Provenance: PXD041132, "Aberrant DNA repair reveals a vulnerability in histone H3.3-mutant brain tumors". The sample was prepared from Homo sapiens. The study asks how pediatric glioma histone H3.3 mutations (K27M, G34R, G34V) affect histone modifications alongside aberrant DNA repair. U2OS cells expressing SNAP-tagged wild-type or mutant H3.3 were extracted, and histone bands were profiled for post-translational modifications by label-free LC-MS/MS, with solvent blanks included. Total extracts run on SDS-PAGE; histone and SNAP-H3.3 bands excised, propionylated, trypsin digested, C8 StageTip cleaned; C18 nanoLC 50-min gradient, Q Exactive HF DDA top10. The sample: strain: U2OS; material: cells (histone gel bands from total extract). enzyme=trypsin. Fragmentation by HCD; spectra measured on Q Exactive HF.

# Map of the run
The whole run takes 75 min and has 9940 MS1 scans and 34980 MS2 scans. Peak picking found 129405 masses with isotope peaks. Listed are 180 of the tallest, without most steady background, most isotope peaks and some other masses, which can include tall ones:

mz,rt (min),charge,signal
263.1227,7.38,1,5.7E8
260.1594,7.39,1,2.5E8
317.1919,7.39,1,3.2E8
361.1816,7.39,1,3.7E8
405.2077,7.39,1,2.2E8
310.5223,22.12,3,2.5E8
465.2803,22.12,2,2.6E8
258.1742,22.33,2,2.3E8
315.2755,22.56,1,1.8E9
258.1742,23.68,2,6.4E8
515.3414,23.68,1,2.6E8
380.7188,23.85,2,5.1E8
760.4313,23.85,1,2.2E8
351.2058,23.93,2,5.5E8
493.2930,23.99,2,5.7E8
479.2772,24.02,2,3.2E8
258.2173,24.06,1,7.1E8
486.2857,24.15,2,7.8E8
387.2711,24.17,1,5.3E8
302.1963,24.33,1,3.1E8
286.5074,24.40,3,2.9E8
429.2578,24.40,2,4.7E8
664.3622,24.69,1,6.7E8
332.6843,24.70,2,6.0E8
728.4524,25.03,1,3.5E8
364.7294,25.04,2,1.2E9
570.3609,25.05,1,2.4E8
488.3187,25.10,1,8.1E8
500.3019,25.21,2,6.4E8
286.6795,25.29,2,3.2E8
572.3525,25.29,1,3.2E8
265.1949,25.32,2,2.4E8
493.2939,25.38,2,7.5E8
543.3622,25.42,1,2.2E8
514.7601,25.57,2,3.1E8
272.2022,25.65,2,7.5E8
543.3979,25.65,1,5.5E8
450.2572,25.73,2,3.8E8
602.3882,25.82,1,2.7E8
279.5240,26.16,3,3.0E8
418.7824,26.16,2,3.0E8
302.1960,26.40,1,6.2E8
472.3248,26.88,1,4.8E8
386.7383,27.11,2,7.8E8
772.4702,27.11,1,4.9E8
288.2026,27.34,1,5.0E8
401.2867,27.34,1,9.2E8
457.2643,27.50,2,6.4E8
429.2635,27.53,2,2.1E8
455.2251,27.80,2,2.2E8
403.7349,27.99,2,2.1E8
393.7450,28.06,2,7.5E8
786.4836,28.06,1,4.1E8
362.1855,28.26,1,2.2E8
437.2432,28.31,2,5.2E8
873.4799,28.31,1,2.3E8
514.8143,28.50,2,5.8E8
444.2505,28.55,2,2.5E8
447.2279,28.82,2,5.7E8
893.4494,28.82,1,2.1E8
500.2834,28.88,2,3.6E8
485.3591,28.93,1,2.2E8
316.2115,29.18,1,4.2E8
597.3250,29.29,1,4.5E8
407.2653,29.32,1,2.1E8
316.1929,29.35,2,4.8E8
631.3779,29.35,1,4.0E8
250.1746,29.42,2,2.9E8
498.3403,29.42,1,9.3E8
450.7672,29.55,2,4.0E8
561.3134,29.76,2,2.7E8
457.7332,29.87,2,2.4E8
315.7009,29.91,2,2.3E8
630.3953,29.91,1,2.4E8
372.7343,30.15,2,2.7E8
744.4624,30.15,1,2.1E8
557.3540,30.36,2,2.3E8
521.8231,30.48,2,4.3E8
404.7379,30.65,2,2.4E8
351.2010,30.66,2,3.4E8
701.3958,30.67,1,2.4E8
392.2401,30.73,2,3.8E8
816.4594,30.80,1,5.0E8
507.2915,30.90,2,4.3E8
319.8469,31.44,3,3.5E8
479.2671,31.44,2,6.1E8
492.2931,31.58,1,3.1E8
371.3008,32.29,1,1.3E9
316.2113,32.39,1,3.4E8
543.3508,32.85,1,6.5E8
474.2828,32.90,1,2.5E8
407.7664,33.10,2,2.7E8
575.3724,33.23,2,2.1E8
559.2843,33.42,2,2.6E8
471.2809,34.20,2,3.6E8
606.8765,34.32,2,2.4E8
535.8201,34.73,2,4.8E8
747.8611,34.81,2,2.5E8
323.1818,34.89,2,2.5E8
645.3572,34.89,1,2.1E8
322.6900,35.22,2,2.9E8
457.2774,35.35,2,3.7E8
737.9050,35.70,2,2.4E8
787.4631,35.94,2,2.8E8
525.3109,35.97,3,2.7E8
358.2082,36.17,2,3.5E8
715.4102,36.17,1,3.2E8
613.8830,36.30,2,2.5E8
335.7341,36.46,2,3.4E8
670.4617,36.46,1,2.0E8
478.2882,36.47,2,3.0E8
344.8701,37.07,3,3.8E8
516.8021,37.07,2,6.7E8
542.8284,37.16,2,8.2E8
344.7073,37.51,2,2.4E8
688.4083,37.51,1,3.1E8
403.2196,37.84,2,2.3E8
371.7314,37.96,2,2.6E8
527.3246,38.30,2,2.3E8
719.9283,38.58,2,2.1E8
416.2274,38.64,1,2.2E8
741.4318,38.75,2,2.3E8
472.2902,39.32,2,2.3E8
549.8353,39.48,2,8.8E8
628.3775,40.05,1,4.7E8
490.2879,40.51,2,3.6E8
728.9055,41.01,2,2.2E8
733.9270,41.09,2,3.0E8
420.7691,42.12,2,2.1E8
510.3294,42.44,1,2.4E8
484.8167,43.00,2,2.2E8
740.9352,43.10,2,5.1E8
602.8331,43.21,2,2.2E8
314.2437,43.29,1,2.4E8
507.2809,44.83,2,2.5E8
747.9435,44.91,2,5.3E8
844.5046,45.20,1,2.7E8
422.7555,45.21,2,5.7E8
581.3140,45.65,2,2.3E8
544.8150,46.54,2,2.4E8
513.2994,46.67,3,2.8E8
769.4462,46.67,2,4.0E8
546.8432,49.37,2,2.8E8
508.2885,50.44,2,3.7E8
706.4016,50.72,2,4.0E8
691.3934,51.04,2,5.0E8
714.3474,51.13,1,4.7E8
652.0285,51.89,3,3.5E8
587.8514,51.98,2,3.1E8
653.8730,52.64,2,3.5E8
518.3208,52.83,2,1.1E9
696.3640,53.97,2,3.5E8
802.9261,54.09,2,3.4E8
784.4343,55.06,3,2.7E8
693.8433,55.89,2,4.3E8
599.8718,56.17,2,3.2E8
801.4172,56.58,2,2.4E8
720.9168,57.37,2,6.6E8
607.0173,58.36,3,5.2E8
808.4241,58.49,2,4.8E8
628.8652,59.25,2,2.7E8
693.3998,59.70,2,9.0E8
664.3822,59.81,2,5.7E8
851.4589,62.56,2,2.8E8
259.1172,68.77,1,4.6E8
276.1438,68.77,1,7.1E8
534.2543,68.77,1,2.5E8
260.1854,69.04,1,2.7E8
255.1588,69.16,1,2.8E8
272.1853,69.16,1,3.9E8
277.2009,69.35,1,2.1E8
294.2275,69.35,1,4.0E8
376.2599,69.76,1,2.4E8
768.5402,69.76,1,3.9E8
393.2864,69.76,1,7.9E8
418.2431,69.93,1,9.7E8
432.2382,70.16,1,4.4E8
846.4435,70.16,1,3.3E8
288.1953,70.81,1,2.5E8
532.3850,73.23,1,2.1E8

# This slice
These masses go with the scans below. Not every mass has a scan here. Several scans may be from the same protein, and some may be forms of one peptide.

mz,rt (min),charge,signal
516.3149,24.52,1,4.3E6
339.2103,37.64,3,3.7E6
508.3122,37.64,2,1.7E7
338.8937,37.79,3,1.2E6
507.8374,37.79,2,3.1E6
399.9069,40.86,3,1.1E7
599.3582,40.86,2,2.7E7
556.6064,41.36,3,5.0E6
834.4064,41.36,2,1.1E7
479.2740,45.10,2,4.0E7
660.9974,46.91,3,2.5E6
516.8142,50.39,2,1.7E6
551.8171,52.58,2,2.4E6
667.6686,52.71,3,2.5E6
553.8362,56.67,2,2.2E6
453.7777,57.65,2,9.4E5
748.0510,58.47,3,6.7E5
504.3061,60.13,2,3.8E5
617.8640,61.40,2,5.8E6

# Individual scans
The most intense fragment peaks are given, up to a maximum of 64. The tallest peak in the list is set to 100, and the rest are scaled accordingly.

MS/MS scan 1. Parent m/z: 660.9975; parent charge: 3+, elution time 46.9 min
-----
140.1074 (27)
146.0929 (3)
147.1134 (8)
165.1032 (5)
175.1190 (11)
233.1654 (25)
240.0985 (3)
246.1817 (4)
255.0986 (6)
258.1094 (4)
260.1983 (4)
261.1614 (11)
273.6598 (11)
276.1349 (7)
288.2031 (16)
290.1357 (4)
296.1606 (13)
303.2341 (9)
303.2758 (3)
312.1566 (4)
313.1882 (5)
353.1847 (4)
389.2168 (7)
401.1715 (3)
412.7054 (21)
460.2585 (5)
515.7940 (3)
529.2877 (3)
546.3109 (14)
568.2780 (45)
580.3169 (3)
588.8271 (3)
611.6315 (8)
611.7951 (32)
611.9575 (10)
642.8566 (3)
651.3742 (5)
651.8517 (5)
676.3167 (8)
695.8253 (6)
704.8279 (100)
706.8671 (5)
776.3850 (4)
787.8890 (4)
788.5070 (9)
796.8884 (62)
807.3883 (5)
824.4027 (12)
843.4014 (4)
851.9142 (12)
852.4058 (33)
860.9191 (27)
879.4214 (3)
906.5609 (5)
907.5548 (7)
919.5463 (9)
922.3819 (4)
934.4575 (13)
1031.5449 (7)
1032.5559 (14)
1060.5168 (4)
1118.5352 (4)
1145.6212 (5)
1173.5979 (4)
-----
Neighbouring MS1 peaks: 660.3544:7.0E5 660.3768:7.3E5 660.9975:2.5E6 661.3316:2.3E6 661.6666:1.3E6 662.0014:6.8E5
What each peak is:
  175.1190 y1
  546.3109 y5
  273.6598 y5++
  824.4027 y7
  412.7054 y7++
  568.2780 y10++
  611.7951 y11++
  676.3167 y12++
  704.8279 y13++
  796.8884 y14++
  860.9191 y15++
  934.4575 y16++
  261.1614 b2
  389.2168 b3
  529.2877 y5-NH3
  1118.5352 y10-NH3
  695.8253 y13-H2O++
  787.8890 y14-H2O++
  851.9142 y15-H2O++
  852.4058 y15-NH3++
  233.1654 a2
  276.1349 internal-FQ
  312.1566 internal-PVD
  313.1882 internal-QK[Propionyl]
  460.2585 internal-FQK[Propionyl]
Interpretation: IFQK[Propionyl]GESPVDYDGGRTR
Certainty: 90%
Competing matches: none in contention
Source protein: Protein disulfide-isomerase A6 (PDIA6, Q15084)

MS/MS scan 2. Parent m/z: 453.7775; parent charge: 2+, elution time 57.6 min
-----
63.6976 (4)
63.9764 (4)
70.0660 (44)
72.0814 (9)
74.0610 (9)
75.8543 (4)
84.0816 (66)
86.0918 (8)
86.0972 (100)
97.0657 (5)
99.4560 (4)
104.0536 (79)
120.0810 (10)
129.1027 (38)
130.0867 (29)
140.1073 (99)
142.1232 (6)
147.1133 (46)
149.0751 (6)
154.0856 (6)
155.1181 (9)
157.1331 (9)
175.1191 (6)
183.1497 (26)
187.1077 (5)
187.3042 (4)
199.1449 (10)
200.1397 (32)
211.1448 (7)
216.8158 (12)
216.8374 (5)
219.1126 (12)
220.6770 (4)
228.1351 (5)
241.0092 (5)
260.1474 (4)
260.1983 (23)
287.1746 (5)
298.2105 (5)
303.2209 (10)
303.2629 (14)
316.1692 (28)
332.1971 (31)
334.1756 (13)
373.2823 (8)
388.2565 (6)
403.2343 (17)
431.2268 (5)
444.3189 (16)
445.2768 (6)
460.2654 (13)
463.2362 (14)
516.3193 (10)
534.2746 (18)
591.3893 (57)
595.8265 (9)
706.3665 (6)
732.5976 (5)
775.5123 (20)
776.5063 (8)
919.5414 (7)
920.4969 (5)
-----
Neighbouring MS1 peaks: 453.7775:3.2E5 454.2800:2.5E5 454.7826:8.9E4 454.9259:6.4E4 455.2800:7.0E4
What each peak is:
  147.1133 y1
  260.1983 y2
  373.2823 y3
  444.3189 y4
  591.3893 y5
  775.5123 y6
  388.2565 y6++
  316.1692 b2
  463.2362 b3
  534.2746 b4
  129.1027 y1-H2O
  130.0867 y1-NH3
  219.1126 internal-FA
  298.2105 internal-ALL
  332.1971 internal-K[Propionyl]F
  403.2343 internal-K[Propionyl]FA
  516.3193 internal-K[Propionyl]FAL
  84.0816 imm(K-NH3)
  86.0972 imm(L/I)
  104.0536 imm(M)
  120.0810 imm(F)
Interpretation: MK[Propionyl]FALLK
Certainty: 90%
Competing matches: none in contention
Source protein: Protein disulfide-isomerase A6 (PDIA6, Q15084)

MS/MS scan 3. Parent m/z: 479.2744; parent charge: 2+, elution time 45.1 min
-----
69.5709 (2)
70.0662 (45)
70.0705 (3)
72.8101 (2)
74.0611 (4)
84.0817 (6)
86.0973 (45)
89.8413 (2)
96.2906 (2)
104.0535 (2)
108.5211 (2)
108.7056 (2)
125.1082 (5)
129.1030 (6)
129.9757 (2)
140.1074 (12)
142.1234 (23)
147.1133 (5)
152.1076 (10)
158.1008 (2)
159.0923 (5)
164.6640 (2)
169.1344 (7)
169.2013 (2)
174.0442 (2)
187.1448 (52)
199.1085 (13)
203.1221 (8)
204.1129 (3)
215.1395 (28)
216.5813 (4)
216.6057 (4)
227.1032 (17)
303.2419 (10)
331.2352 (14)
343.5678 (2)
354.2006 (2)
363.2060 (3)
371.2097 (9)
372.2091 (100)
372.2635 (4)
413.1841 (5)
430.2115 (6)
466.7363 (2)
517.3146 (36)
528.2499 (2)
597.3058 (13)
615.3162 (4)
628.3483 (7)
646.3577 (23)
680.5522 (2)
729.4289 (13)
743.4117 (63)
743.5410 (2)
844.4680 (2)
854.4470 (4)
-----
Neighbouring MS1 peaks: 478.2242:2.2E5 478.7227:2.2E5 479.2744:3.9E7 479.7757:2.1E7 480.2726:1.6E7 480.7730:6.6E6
What each peak is:
  147.1133 y1
  331.2352 y2
  517.3146 y3
  646.3577 y4
  743.4117 y5
  372.2091 y5++
  215.1395 b2
  129.1030 y1-H2O
  628.3483 y4-H2O
  363.2060 y5-H2O++
  187.1448 a2
  199.1085 internal-TP
  227.1032 internal-PE
  371.2097 internal-WK[Propionyl]
  413.1841 internal-PEW
  597.3058 internal-PEWK[Propionyl]
  70.0662 imm(P)
  74.0611 imm(T)
  84.0817 imm(K-NH3)
  86.0973 imm(L/I)
  159.0923 imm(W)
Interpretation: LTPEWK[Propionyl]K
Certainty: 90%
Competing matches: none in contention
Source protein: Protein disulfide-isomerase A6 (PDIA6, Q15084)

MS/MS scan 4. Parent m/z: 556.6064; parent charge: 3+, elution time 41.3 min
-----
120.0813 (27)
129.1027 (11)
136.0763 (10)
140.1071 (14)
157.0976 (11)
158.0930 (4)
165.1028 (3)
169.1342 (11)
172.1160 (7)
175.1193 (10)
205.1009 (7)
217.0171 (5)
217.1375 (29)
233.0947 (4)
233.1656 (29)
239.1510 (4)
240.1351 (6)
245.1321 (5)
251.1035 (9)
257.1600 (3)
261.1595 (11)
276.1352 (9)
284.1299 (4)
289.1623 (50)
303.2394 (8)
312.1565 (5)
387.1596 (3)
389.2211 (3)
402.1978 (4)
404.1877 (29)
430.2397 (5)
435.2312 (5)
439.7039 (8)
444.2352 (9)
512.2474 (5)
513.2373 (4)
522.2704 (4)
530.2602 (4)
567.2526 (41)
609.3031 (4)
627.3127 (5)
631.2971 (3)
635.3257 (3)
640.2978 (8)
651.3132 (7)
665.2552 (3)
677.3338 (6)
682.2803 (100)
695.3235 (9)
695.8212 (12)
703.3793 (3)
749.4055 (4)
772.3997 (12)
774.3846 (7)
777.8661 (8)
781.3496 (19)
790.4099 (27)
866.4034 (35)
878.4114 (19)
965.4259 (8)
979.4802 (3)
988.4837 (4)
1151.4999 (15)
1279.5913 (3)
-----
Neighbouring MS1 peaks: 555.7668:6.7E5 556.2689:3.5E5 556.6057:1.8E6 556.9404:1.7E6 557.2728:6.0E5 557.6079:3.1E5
Relative to scan 1, the neutral mass is about 313.17 Da lighter. Recurring here: scan 1's b2, b3 and y1. Moved by the same mass, divided by the ion's charge: scan 1's y14++ to 640.2978 (y12++ here), y16++ to 777.8661 (y14++ here).
What each peak is:
  175.1193 y1
  289.1623 y3
  404.1877 y4
  567.2526 y5
  284.1299 y5++
  682.2803 y6
  781.3496 y7
  878.4114 y8
  439.7039 y8++
  965.4259 y9
  1151.4999 y11
  1279.5913 y12
  640.2978 y12++
  777.8661 y14++
  261.1595 b2
  389.2211 b3
  703.3793 b6
  790.4099 b7
  444.2352 b8++
  158.0930 y1-NH3
  387.1596 y4-NH3
  665.2552 y6-NH3
  631.2971 y12-H2O++
  695.3235 y13-H2O++
  695.8212 y13-NH3++
  772.3997 b7-H2O
  435.2312 b8-H2O++
  233.1656 a2
  257.1600 internal-QK
  276.1352 internal-FQ
  312.1565 internal-PVD
  402.1978 internal-KGES
  120.0813 imm(F)
  136.0763 imm(Y)
Interpretation: IFQKGESPVDYDGGR
Certainty: 99%
Competing matches: none in contention
Source protein: Protein disulfide-isomerase A6 (PDIA6, Q15084)

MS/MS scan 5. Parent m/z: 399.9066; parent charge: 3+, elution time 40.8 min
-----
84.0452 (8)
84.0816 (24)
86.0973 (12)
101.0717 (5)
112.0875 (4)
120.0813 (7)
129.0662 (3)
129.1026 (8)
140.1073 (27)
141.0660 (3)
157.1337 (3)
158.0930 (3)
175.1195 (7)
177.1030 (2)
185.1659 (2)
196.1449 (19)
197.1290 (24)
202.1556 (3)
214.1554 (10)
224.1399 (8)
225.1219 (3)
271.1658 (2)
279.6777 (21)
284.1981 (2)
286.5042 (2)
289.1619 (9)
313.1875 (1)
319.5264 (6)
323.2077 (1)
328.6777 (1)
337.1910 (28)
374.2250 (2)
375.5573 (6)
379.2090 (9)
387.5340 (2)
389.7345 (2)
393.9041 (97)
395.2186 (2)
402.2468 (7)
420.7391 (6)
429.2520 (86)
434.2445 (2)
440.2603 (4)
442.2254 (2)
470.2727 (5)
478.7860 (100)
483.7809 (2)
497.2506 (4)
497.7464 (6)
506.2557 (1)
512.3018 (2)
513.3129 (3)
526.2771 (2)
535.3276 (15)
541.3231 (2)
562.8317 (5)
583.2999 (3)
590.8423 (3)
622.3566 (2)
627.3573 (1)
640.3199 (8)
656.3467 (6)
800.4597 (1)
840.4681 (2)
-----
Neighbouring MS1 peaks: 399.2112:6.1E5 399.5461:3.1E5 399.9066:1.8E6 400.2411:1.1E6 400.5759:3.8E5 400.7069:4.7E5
What each peak is:
  175.1195 y1
  289.1619 y3
  402.2468 y4
  279.6777 y5++
  337.1910 y6++
  429.2520 y7++
  286.5042 y7+++
  478.7860 y8++
  319.5264 y8+++
  535.3276 y9++
  512.3018 b9++
  158.0930 y1-NH3
  541.3231 y5-NH3
  271.1658 y5-NH3++
  656.3467 y6-NH3
  328.6777 y6-NH3++
  840.4681 y7-NH3
  420.7391 y7-NH3++
  470.2727 y8-NH3++
  224.1399 b2-H2O
  225.1219 b2-NH3
  323.2077 b3-H2O
  622.3566 b5-H2O
  389.7345 b6-H2O++
  101.0717 a1
  214.1554 a2
  393.9041 p-H2O+++
  284.1981 internal-VK[Propionyl]
  84.0452 imm(Q-NH3)
  86.0973 imm(L/I)
  112.0875 imm(R-NH3)
Interpretation: QLVK[Propionyl]DRLGGR
Certainty: 90%
Competing matches: none in contention
Source protein: Protein disulfide-isomerase A6 (PDIA6, Q15084)

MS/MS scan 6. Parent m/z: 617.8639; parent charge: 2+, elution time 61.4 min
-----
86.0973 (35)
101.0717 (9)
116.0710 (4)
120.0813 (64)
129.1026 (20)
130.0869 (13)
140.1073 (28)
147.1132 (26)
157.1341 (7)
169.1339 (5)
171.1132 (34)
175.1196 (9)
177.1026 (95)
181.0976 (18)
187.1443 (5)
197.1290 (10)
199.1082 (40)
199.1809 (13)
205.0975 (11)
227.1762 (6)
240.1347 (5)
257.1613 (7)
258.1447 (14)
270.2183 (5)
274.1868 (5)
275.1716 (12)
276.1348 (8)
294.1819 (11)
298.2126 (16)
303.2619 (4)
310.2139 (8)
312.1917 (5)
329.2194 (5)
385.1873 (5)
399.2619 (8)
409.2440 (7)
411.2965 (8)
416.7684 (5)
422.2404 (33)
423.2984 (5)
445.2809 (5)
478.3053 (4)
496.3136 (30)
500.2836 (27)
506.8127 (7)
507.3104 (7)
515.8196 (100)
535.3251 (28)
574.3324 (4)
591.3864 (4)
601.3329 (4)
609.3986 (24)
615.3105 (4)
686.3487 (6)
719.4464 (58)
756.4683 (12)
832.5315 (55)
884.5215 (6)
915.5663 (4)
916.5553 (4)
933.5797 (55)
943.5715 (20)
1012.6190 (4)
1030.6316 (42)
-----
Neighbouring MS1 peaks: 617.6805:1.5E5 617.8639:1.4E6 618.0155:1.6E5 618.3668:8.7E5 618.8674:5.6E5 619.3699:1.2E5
What each peak is:
  147.1132 y1
  275.1716 y2
  422.2404 y3
  535.3251 y4
  719.4464 y5
  832.5315 y6
  416.7684 y6++
  933.5797 y7
  1030.6316 y8
  515.8196 y8++
  205.0975 b2
  129.1026 y1-H2O
  130.0869 y1-NH3
  257.1613 y2-H2O
  258.1447 y2-NH3
  915.5663 y7-H2O
  916.5553 y7-NH3
  1012.6190 y8-H2O
  506.8127 y8-H2O++
  507.3104 y8-NH3++
  385.1873 b4-H2O
  177.1026 a2
  171.1132 internal-PT-CO
  181.0976 internal-PT-H2O
  199.1082 internal-PT
  270.2183 internal-IK[Propionyl]-CO
  276.1348 internal-FQ
  294.1819 internal-PTI-H2O
  298.2126 internal-IK[Propionyl]
  312.1917 internal-PTI
  399.2619 internal-TIK[Propionyl]
  411.2965 internal-IK[Propionyl]I
  445.2809 internal-K[Propionyl]IF
  496.3136 internal-PTIK[Propionyl]
  609.3986 internal-PTIK[Propionyl]I
  756.4683 internal-PTIK[Propionyl]IF
  86.0973 imm(L/I)
  101.0717 imm(Q)
  120.0813 imm(F)
Interpretation: GFPTIK[Propionyl]IFQK
Certainty: 90%
Competing matches: none in contention
Source protein: Protein disulfide-isomerase A6 (PDIA6, Q15084)

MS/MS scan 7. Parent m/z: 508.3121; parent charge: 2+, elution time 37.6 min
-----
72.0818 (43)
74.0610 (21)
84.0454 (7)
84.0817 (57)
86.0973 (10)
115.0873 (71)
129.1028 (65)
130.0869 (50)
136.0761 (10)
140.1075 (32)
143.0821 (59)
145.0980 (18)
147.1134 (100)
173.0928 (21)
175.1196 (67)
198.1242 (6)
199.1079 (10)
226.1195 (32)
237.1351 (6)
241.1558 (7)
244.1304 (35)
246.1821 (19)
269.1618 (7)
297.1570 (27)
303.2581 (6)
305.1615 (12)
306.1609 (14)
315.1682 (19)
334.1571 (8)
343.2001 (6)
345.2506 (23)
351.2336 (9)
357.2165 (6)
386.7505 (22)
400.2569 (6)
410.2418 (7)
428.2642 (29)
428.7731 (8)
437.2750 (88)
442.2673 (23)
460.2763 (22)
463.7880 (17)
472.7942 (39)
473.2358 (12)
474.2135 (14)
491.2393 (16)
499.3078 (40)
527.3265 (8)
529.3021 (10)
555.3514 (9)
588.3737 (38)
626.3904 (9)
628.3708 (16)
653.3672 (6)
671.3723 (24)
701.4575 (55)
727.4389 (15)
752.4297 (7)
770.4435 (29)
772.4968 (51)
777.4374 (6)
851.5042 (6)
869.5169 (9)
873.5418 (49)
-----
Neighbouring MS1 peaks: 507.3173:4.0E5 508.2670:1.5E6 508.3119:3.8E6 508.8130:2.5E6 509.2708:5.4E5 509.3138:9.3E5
What each peak is:
  147.1134 y1
  246.1821 y2
  345.2506 y3
  460.2763 y4
  588.3737 y5
  701.4575 y6
  351.2336 y6++
  772.4968 y7
  386.7505 y7++
  873.5418 y8
  437.2750 y8++
  472.7942 y9++
  143.0821 b2
  244.1304 b3
  315.1682 b4
  671.3723 b7
  770.4435 b8
  869.5169 b9
  129.1028 y1-H2O
  130.0869 y1-NH3
  442.2673 y4-H2O
  463.7880 y9-H2O++
  226.1195 b3-H2O
  297.1570 b4-H2O
  410.2418 b5-H2O
  653.3672 b7-H2O
  752.4297 b8-H2O
  851.5042 b9-H2O
  115.0873 a2
  499.3078 p-H2O++
  145.0980 internal-AT-CO
  173.0928 internal-AT
  343.2001 internal-KDV
  357.2165 internal-LKD
  72.0818 imm(V)
  74.0610 imm(T)
  84.0817 imm(K-NH3)
  86.0973 imm(L/I)
Interpretation: AATALKDVVK
Certainty: 99%
Competing matches: none in contention
Source protein: Protein disulfide-isomerase A6 (PDIA6, Q15084)

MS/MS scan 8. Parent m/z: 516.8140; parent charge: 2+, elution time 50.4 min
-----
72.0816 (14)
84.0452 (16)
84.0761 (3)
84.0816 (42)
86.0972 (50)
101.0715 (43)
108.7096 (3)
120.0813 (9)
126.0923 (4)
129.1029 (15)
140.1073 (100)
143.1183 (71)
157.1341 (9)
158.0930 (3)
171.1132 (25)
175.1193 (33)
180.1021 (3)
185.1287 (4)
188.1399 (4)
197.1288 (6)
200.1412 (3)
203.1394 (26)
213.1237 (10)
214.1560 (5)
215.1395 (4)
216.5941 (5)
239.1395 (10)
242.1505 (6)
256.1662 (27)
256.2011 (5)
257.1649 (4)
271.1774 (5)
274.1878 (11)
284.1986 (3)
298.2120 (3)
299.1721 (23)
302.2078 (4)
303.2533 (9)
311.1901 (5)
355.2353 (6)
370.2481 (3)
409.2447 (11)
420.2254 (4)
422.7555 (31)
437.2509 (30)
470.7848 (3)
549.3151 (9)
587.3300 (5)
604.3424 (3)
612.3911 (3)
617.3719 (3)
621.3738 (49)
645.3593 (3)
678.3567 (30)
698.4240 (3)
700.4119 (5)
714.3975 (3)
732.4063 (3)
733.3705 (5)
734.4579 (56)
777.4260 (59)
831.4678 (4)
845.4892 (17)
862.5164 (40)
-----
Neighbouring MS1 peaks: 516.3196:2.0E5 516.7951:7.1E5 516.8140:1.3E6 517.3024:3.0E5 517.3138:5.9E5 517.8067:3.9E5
What each peak is:
  175.1193 y1
  274.1878 y2
  437.2509 y3
  621.3738 y4
  311.1901 y4++
  734.4579 y5
  862.5164 y6
  171.1132 b2
  299.1721 b3
  158.0930 y1-NH3
  257.1649 y2-NH3
  420.2254 y3-NH3
  604.3424 y4-NH3
  845.4892 y6-NH3
  143.1183 a2
  271.1774 a3
  214.1560 internal-LQ-CO
  242.1505 internal-LQ
  298.2120 internal-IK[Propionyl]
  355.2353 internal-LQI
  72.0816 imm(V)
  84.0452 imm(Q-NH3)
  86.0972 imm(L/I)
  101.0715 imm(Q)
Interpretation: GLQIK[Propionyl]YVR
Certainty: 90%
Competing matches: none in contention
Source protein: Selenoprotein F (SELENOF, O60613)

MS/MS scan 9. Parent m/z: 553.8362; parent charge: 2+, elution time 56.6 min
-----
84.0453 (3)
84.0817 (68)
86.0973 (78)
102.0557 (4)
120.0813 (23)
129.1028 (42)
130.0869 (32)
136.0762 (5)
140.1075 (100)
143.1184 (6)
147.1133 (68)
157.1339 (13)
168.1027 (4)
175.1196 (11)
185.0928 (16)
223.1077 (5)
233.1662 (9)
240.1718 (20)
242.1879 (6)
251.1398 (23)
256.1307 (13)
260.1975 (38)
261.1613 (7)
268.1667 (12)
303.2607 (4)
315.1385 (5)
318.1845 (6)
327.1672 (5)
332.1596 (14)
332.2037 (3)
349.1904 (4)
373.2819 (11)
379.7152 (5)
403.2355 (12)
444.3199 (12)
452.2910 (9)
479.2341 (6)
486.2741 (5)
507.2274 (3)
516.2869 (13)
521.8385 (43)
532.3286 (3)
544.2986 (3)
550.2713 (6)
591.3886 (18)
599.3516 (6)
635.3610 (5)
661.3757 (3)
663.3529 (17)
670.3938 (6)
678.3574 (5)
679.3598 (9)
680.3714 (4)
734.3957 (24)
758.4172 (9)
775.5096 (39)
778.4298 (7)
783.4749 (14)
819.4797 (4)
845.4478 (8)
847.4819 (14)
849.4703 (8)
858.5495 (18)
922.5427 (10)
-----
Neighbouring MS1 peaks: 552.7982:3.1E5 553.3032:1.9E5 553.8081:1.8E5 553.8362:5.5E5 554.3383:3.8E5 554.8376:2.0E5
Compared with scan 2, the neutral mass is about 200.12 Da heavier. Shared peaks include scan 2's y1, y2, y3, y4, y5 and y6. Moved by the same mass: that scan's b2 to 516.2869 (b3 here), b3 to 663.3529 (b4 here), b4 to 734.3957 (b5 here).
What each peak is:
  147.1133 y1
  260.1975 y2
  373.2819 y3
  444.3199 y4
  591.3886 y5
  775.5096 y6
  922.5427 y7
  516.2869 b3
  663.3529 b4
  734.3957 b5
  847.4819 b6
  129.1028 y1-H2O
  130.0869 y1-NH3
  242.1879 y2-H2O
  858.5495 y7-CH4SO
  268.1667 b2-CH4SO
  315.1385 b2-NH3
  452.2910 b3-CH4SO
  670.3938 b5-CH4SO
  783.4749 b6-CH4SO
  157.1339 a1
  635.3610 a4
  819.4797 a6
  521.8385 p-CH4SO++
  403.2355 internal-K[Propionyl]FA
  479.2341 internal-M[Oxidation]K[Propionyl]F
  550.2713 internal-M[Oxidation]K[Propionyl]FA
  84.0817 imm(K-NH3)
  86.0973 imm(L/I)
  120.0813 imm(F)
Interpretation: K[Propionyl]M[Oxidation]K[Propionyl]FALLK
Certainty: 65%
Competing matches: [Propionyl]-KM[Oxidation]K[Propionyl]FALLK [25%]
Positional isomers that this scan does not fully resolve.
Source protein: Protein disulfide-isomerase A6 (PDIA6, Q15084)

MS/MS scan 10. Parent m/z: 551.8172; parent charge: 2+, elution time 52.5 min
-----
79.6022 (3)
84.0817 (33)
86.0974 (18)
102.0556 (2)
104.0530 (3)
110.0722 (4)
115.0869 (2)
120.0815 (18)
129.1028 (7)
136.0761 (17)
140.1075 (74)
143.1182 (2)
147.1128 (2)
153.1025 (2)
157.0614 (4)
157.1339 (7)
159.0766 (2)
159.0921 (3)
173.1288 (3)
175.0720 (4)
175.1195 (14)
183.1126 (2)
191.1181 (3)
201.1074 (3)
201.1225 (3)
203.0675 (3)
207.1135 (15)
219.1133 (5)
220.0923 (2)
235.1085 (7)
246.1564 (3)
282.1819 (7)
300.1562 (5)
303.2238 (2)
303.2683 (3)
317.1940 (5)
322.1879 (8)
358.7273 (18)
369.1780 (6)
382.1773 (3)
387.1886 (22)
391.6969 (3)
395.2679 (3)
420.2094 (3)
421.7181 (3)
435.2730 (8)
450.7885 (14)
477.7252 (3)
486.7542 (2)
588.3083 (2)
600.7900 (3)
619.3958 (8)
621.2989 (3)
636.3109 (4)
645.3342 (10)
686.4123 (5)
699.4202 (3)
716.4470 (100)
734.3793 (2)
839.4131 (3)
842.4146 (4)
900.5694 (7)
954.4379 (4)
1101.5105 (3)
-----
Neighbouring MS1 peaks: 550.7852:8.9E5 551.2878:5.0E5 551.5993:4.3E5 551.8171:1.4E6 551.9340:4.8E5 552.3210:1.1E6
What each peak is:
  175.1195 y1
  322.1879 y2
  435.2730 y3
  619.3958 y4
  716.4470 y5
  358.7273 y5++
  900.5694 y6
  450.7885 y6++
  203.0675 b2
  387.1886 b3
  699.4202 y5-NH3
  369.1780 b3-H2O
  175.0720 a2
  282.1819 internal-K[Propionyl]P
  300.1562 internal-DK[Propionyl]
  395.2679 internal-PK[Propionyl]L
  86.0974 imm(L/I)
  120.0815 imm(F)
Interpretation: SDK[Propionyl]PK[Propionyl]LFR
Certainty: 90%
Competing matches: none in contention
Source protein: Selenoprotein F (SELENOF, O60613)

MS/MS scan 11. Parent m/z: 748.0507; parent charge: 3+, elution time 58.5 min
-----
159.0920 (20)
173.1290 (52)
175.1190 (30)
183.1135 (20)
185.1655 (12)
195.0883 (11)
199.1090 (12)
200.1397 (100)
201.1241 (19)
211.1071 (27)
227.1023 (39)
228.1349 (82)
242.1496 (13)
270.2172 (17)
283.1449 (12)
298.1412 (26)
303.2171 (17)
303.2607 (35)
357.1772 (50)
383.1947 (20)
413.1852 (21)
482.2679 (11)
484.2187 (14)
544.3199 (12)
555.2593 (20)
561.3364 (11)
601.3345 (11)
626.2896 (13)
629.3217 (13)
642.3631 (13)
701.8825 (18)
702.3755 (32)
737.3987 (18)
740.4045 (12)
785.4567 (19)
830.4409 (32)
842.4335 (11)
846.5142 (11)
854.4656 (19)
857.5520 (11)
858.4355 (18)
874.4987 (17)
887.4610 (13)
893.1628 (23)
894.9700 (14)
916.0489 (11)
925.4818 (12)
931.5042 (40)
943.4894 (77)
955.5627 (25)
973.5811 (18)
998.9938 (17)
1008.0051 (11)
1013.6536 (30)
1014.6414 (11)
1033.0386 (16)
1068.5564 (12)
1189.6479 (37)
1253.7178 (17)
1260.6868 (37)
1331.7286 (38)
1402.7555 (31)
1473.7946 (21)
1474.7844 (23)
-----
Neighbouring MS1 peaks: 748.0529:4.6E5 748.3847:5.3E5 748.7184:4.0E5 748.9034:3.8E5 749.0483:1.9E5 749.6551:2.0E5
What each peak is:
  561.3364 y5
  874.4987 y7
  973.5811 y8
  1189.6479 y10
  1260.6868 y11
  1331.7286 y12
  1402.7555 y13
  701.8825 y13++
  1473.7946 y14
  737.3987 y14++
  830.4409 y15++
  894.9700 y16++
  943.4894 y17++
  1008.0051 y18++
  228.1349 b2
  357.1772 b3
  955.5627 y8-H2O
  998.9938 y18-H2O++
  211.1071 b2-NH3
  200.1397 a2
  199.1090 internal-EP-CO
  227.1023 internal-EP
  413.1852 internal-PEW
  484.2187 internal-PEWA
  555.2593 internal-PEWAA
  159.0920 imm(W)
Interpretation: NLEPEWAAAASEVK[Propionyl]EQTKGK
Certainty: 85%
Competing matches: none in contention
Source protein: Protein disulfide-isomerase A6 (PDIA6, Q15084)

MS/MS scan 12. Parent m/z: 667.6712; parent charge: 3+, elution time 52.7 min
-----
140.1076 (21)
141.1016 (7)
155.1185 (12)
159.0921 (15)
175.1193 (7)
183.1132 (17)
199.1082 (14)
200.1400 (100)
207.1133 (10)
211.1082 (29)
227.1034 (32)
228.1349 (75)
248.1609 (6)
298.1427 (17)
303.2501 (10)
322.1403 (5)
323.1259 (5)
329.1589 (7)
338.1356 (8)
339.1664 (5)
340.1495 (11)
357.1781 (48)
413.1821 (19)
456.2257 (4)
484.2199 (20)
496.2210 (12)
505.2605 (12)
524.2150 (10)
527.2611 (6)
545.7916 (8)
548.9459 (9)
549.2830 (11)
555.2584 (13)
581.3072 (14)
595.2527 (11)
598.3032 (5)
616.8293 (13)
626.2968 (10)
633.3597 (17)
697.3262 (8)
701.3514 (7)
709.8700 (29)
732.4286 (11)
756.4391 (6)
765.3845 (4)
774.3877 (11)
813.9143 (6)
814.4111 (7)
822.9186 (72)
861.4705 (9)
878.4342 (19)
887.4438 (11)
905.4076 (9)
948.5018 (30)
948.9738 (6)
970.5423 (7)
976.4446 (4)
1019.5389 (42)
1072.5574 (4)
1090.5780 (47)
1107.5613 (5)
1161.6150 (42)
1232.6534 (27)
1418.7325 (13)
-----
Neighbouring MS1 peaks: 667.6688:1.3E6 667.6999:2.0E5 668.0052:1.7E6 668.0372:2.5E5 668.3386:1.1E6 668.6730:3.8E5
Relative to scan 11, the neutral mass is about 241.14 Da lighter. Recurring here: scan 11's b2 and b3. Moved by the same mass: scan 11's y7 to 633.3597 (y5 here), y8 to 732.4286 (y6 here), y10 to 948.5018 (y8 here), y11 to 1019.5389 (y9 here), y12 to 1090.5780 (y10 here).
What each peak is:
  248.1609 y2
  505.2605 y4
  633.3597 y5
  732.4286 y6
  861.4705 y7
  948.5018 y8
  1019.5389 y9
  1090.5780 y10
  545.7916 y10++
  1161.6150 y11
  581.3072 y11++
  1232.6534 y12
  616.8293 y12++
  1418.7325 y13
  709.8700 y13++
  774.3877 y14++
  822.9186 y15++
  548.9459 y15+++
  887.4438 y16++
  228.1349 b2
  357.1781 b3
  1072.5574 y10-H2O
  701.3514 y13-NH3++
  765.3845 y14-H2O++
  813.9143 y15-H2O++
  814.4111 y15-NH3++
  878.4342 y16-H2O++
  211.1082 b2-NH3
  339.1664 b3-H2O
  340.1495 b3-NH3
  200.1400 a2
  199.1082 internal-EP-CO
  227.1034 internal-EP
  413.1821 internal-PEW
  484.2199 internal-PEWA
  555.2584 internal-PEWAA
  626.2968 internal-PEWAAA
  159.0921 imm(W)
  549.2830 y15+++ iso1
Interpretation: NLEPEWAAAASEVKEQTK
Certainty: 99%
Competing matches: none in contention
Source protein: Protein disulfide-isomerase A6 (PDIA6, Q15084)

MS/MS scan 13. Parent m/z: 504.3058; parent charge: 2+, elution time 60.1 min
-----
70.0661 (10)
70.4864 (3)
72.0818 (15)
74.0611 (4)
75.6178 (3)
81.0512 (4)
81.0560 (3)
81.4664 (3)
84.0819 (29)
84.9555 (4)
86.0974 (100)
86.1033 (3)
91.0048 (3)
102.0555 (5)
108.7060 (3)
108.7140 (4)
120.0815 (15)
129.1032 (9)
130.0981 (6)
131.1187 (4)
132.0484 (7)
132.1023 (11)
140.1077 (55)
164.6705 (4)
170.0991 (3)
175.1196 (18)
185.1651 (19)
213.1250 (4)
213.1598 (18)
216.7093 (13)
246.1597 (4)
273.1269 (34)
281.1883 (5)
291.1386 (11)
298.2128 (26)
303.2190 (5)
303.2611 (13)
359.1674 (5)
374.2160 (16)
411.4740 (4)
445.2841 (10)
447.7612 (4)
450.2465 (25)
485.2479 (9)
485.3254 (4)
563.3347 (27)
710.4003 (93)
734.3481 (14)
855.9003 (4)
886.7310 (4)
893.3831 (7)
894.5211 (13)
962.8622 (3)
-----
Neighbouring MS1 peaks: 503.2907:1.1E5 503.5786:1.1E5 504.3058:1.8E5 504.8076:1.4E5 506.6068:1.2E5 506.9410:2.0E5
What each peak is:
  175.1196 y1
  246.1597 y2
  450.2465 y4
  563.3347 y5
  710.4003 y6
  894.5211 y7
  447.7612 y7++
  298.2128 b2
  445.2841 b3
  281.1883 b2-NH3
  86.0974 imm(L/I)
  120.0815 imm(F)
Interpretation: LK[Propionyl]FLGFAR
Certainty: 90%
Competing matches: none in contention
Source protein: Ganglioside-induced differentiation-associated protein 1 (GDAP1, Q8TB36)

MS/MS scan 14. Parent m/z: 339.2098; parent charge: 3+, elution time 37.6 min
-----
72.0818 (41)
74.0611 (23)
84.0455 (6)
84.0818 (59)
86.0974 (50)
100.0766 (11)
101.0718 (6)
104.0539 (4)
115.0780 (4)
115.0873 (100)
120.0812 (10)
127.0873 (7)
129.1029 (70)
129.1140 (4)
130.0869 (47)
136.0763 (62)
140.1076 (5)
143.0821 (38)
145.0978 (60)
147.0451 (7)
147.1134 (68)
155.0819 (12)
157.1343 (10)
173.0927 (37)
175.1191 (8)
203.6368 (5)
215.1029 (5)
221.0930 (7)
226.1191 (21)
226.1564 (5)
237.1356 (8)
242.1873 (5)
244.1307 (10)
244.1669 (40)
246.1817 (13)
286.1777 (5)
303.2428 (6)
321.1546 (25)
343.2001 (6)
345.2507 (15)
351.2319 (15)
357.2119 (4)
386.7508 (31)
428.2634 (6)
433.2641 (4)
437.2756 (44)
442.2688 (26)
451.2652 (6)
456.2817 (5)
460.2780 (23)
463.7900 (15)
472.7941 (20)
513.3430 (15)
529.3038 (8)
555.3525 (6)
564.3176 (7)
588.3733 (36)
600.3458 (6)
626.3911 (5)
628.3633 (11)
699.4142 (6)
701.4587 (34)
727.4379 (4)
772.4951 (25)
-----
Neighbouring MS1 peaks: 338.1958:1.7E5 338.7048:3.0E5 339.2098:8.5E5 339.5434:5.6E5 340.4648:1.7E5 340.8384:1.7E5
Same neutral mass as scan 7, in a different charge state and at about the same time. The peaks in common include scan 7's y4, y5, y6, y6++, y7, y7++, y8++ and y9++.
What each peak is:
  147.1134 y1
  74.0611 y1++
  246.1817 y2
  345.2507 y3
  460.2780 y4
  588.3733 y5
  701.4587 y6
  351.2319 y6++
  772.4951 y7
  386.7508 y7++
  437.2756 y8++
  472.7941 y9++
  143.0821 b2
  244.1307 b3
  129.1029 y1-H2O
  130.0869 y1-NH3
  442.2688 y4-H2O
  286.1777 y5-NH3++
  463.7900 y9-H2O++
  226.1191 b3-H2O
  115.0873 a2
  145.0978 internal-AT-CO
  155.0819 internal-AT-H2O
  173.0927 internal-AT
  215.1029 internal-DV
  242.1873 internal-LK
  343.2001 internal-KDV
  357.2119 internal-LKD
  456.2817 internal-LKDV
  72.0818 imm(V)
  84.0818 imm(K-NH3)
  86.0974 imm(L/I)
Interpretation: AATALKDVVK
Certainty: 99%
Competing matches: none in contention
Source protein: Protein disulfide-isomerase A6 (PDIA6, Q15084)

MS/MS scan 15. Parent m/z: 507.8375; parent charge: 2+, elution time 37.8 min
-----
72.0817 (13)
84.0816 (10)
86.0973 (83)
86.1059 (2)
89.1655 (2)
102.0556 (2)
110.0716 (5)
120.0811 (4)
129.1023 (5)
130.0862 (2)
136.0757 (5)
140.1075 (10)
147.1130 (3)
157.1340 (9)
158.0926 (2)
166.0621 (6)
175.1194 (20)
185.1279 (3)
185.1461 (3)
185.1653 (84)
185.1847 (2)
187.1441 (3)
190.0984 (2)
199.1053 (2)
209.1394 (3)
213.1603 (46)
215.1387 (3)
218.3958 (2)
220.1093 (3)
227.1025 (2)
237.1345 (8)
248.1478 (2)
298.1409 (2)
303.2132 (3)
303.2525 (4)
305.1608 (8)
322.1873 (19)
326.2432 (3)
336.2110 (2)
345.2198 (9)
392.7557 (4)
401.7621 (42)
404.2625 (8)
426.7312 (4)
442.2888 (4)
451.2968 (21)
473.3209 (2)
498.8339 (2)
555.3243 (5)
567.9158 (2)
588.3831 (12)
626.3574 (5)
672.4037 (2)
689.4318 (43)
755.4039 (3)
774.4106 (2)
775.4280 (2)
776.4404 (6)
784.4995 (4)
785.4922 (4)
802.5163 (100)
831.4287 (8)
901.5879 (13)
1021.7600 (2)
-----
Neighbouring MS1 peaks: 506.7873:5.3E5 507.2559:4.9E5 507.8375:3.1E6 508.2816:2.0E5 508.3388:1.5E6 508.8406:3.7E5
What each peak is:
  175.1194 y1
  303.2132 y2
  404.2625 y3
  588.3831 y4
  689.4318 y5
  345.2198 y5++
  802.5163 y6
  401.7621 y6++
  901.5879 y7
  451.2968 y7++
  213.1603 b2
  326.2432 b3
  158.0926 y1-NH3
  672.4037 y5-NH3
  336.2110 y5-H2O++
  784.4995 y6-H2O
  785.4922 y6-NH3
  392.7557 y6-H2O++
  442.2888 y7-H2O++
  185.1653 a2
  498.8339 p-H2O++
  187.1441 internal-LT-CO
  215.1387 internal-LT
  72.0817 imm(V)
  84.0816 imm(K-NH3)
  86.0973 imm(L/I)
Interpretation: IVLTK[Propionyl]TKR
Certainty: 90%
Competing matches: none in contention
Source protein: NudC domain-containing protein 2 (NUDCD2, Q8WVJ2)

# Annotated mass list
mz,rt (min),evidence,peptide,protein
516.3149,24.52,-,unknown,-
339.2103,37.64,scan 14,AATALKDVVK,PDIA6
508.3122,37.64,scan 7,AATALKDVVK,PDIA6
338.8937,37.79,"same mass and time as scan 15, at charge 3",IVLTK[Propionyl]TKR,NUDCD2
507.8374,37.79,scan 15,IVLTK[Propionyl]TKR,NUDCD2
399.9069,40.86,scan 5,QLVK[Propionyl]DRLGGR,PDIA6
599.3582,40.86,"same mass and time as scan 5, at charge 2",QLVK[Propionyl]DRLGGR,PDIA6
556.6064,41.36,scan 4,IFQKGESPVDYDGGR,PDIA6
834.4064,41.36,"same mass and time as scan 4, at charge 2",IFQKGESPVDYDGGR,PDIA6
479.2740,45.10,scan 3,LTPEWK[Propionyl]K,PDIA6
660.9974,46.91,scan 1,IFQK[Propionyl]GESPVDYDGGRTR,PDIA6
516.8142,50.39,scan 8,GLQIK[Propionyl]YVR,SELENOF
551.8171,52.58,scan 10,SDK[Propionyl]PK[Propionyl]LFR,SELENOF
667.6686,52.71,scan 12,NLEPEWAAAASEVKEQTK,PDIA6
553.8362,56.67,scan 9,K[Propionyl]M[Oxidation]K[Propionyl]FALLK (site uncertain),PDIA6
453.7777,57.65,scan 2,MK[Propionyl]FALLK,PDIA6
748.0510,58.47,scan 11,NLEPEWAAAASEVK[Propionyl]EQTKGK,PDIA6
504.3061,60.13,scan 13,LK[Propionyl]FLGFAR,GDAP1
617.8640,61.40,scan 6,GFPTIK[Propionyl]IFQK,PDIA6

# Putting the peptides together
- Scans 1, 2, 3, 4, 5, 6, 7, 9, 11, 12 and 14: 10 peptides of Protein disulfide-isomerase A6 (PDIA6, Q15084). These scans cover residues 61-77, 133-142, 195-214, 236-258 and 366-373 of its 440 residues.
- Scans 8 and 10: 2 peptides of Selenoprotein F (SELENOF, O60613). These scans cover residues 110-125 of its 165 residues.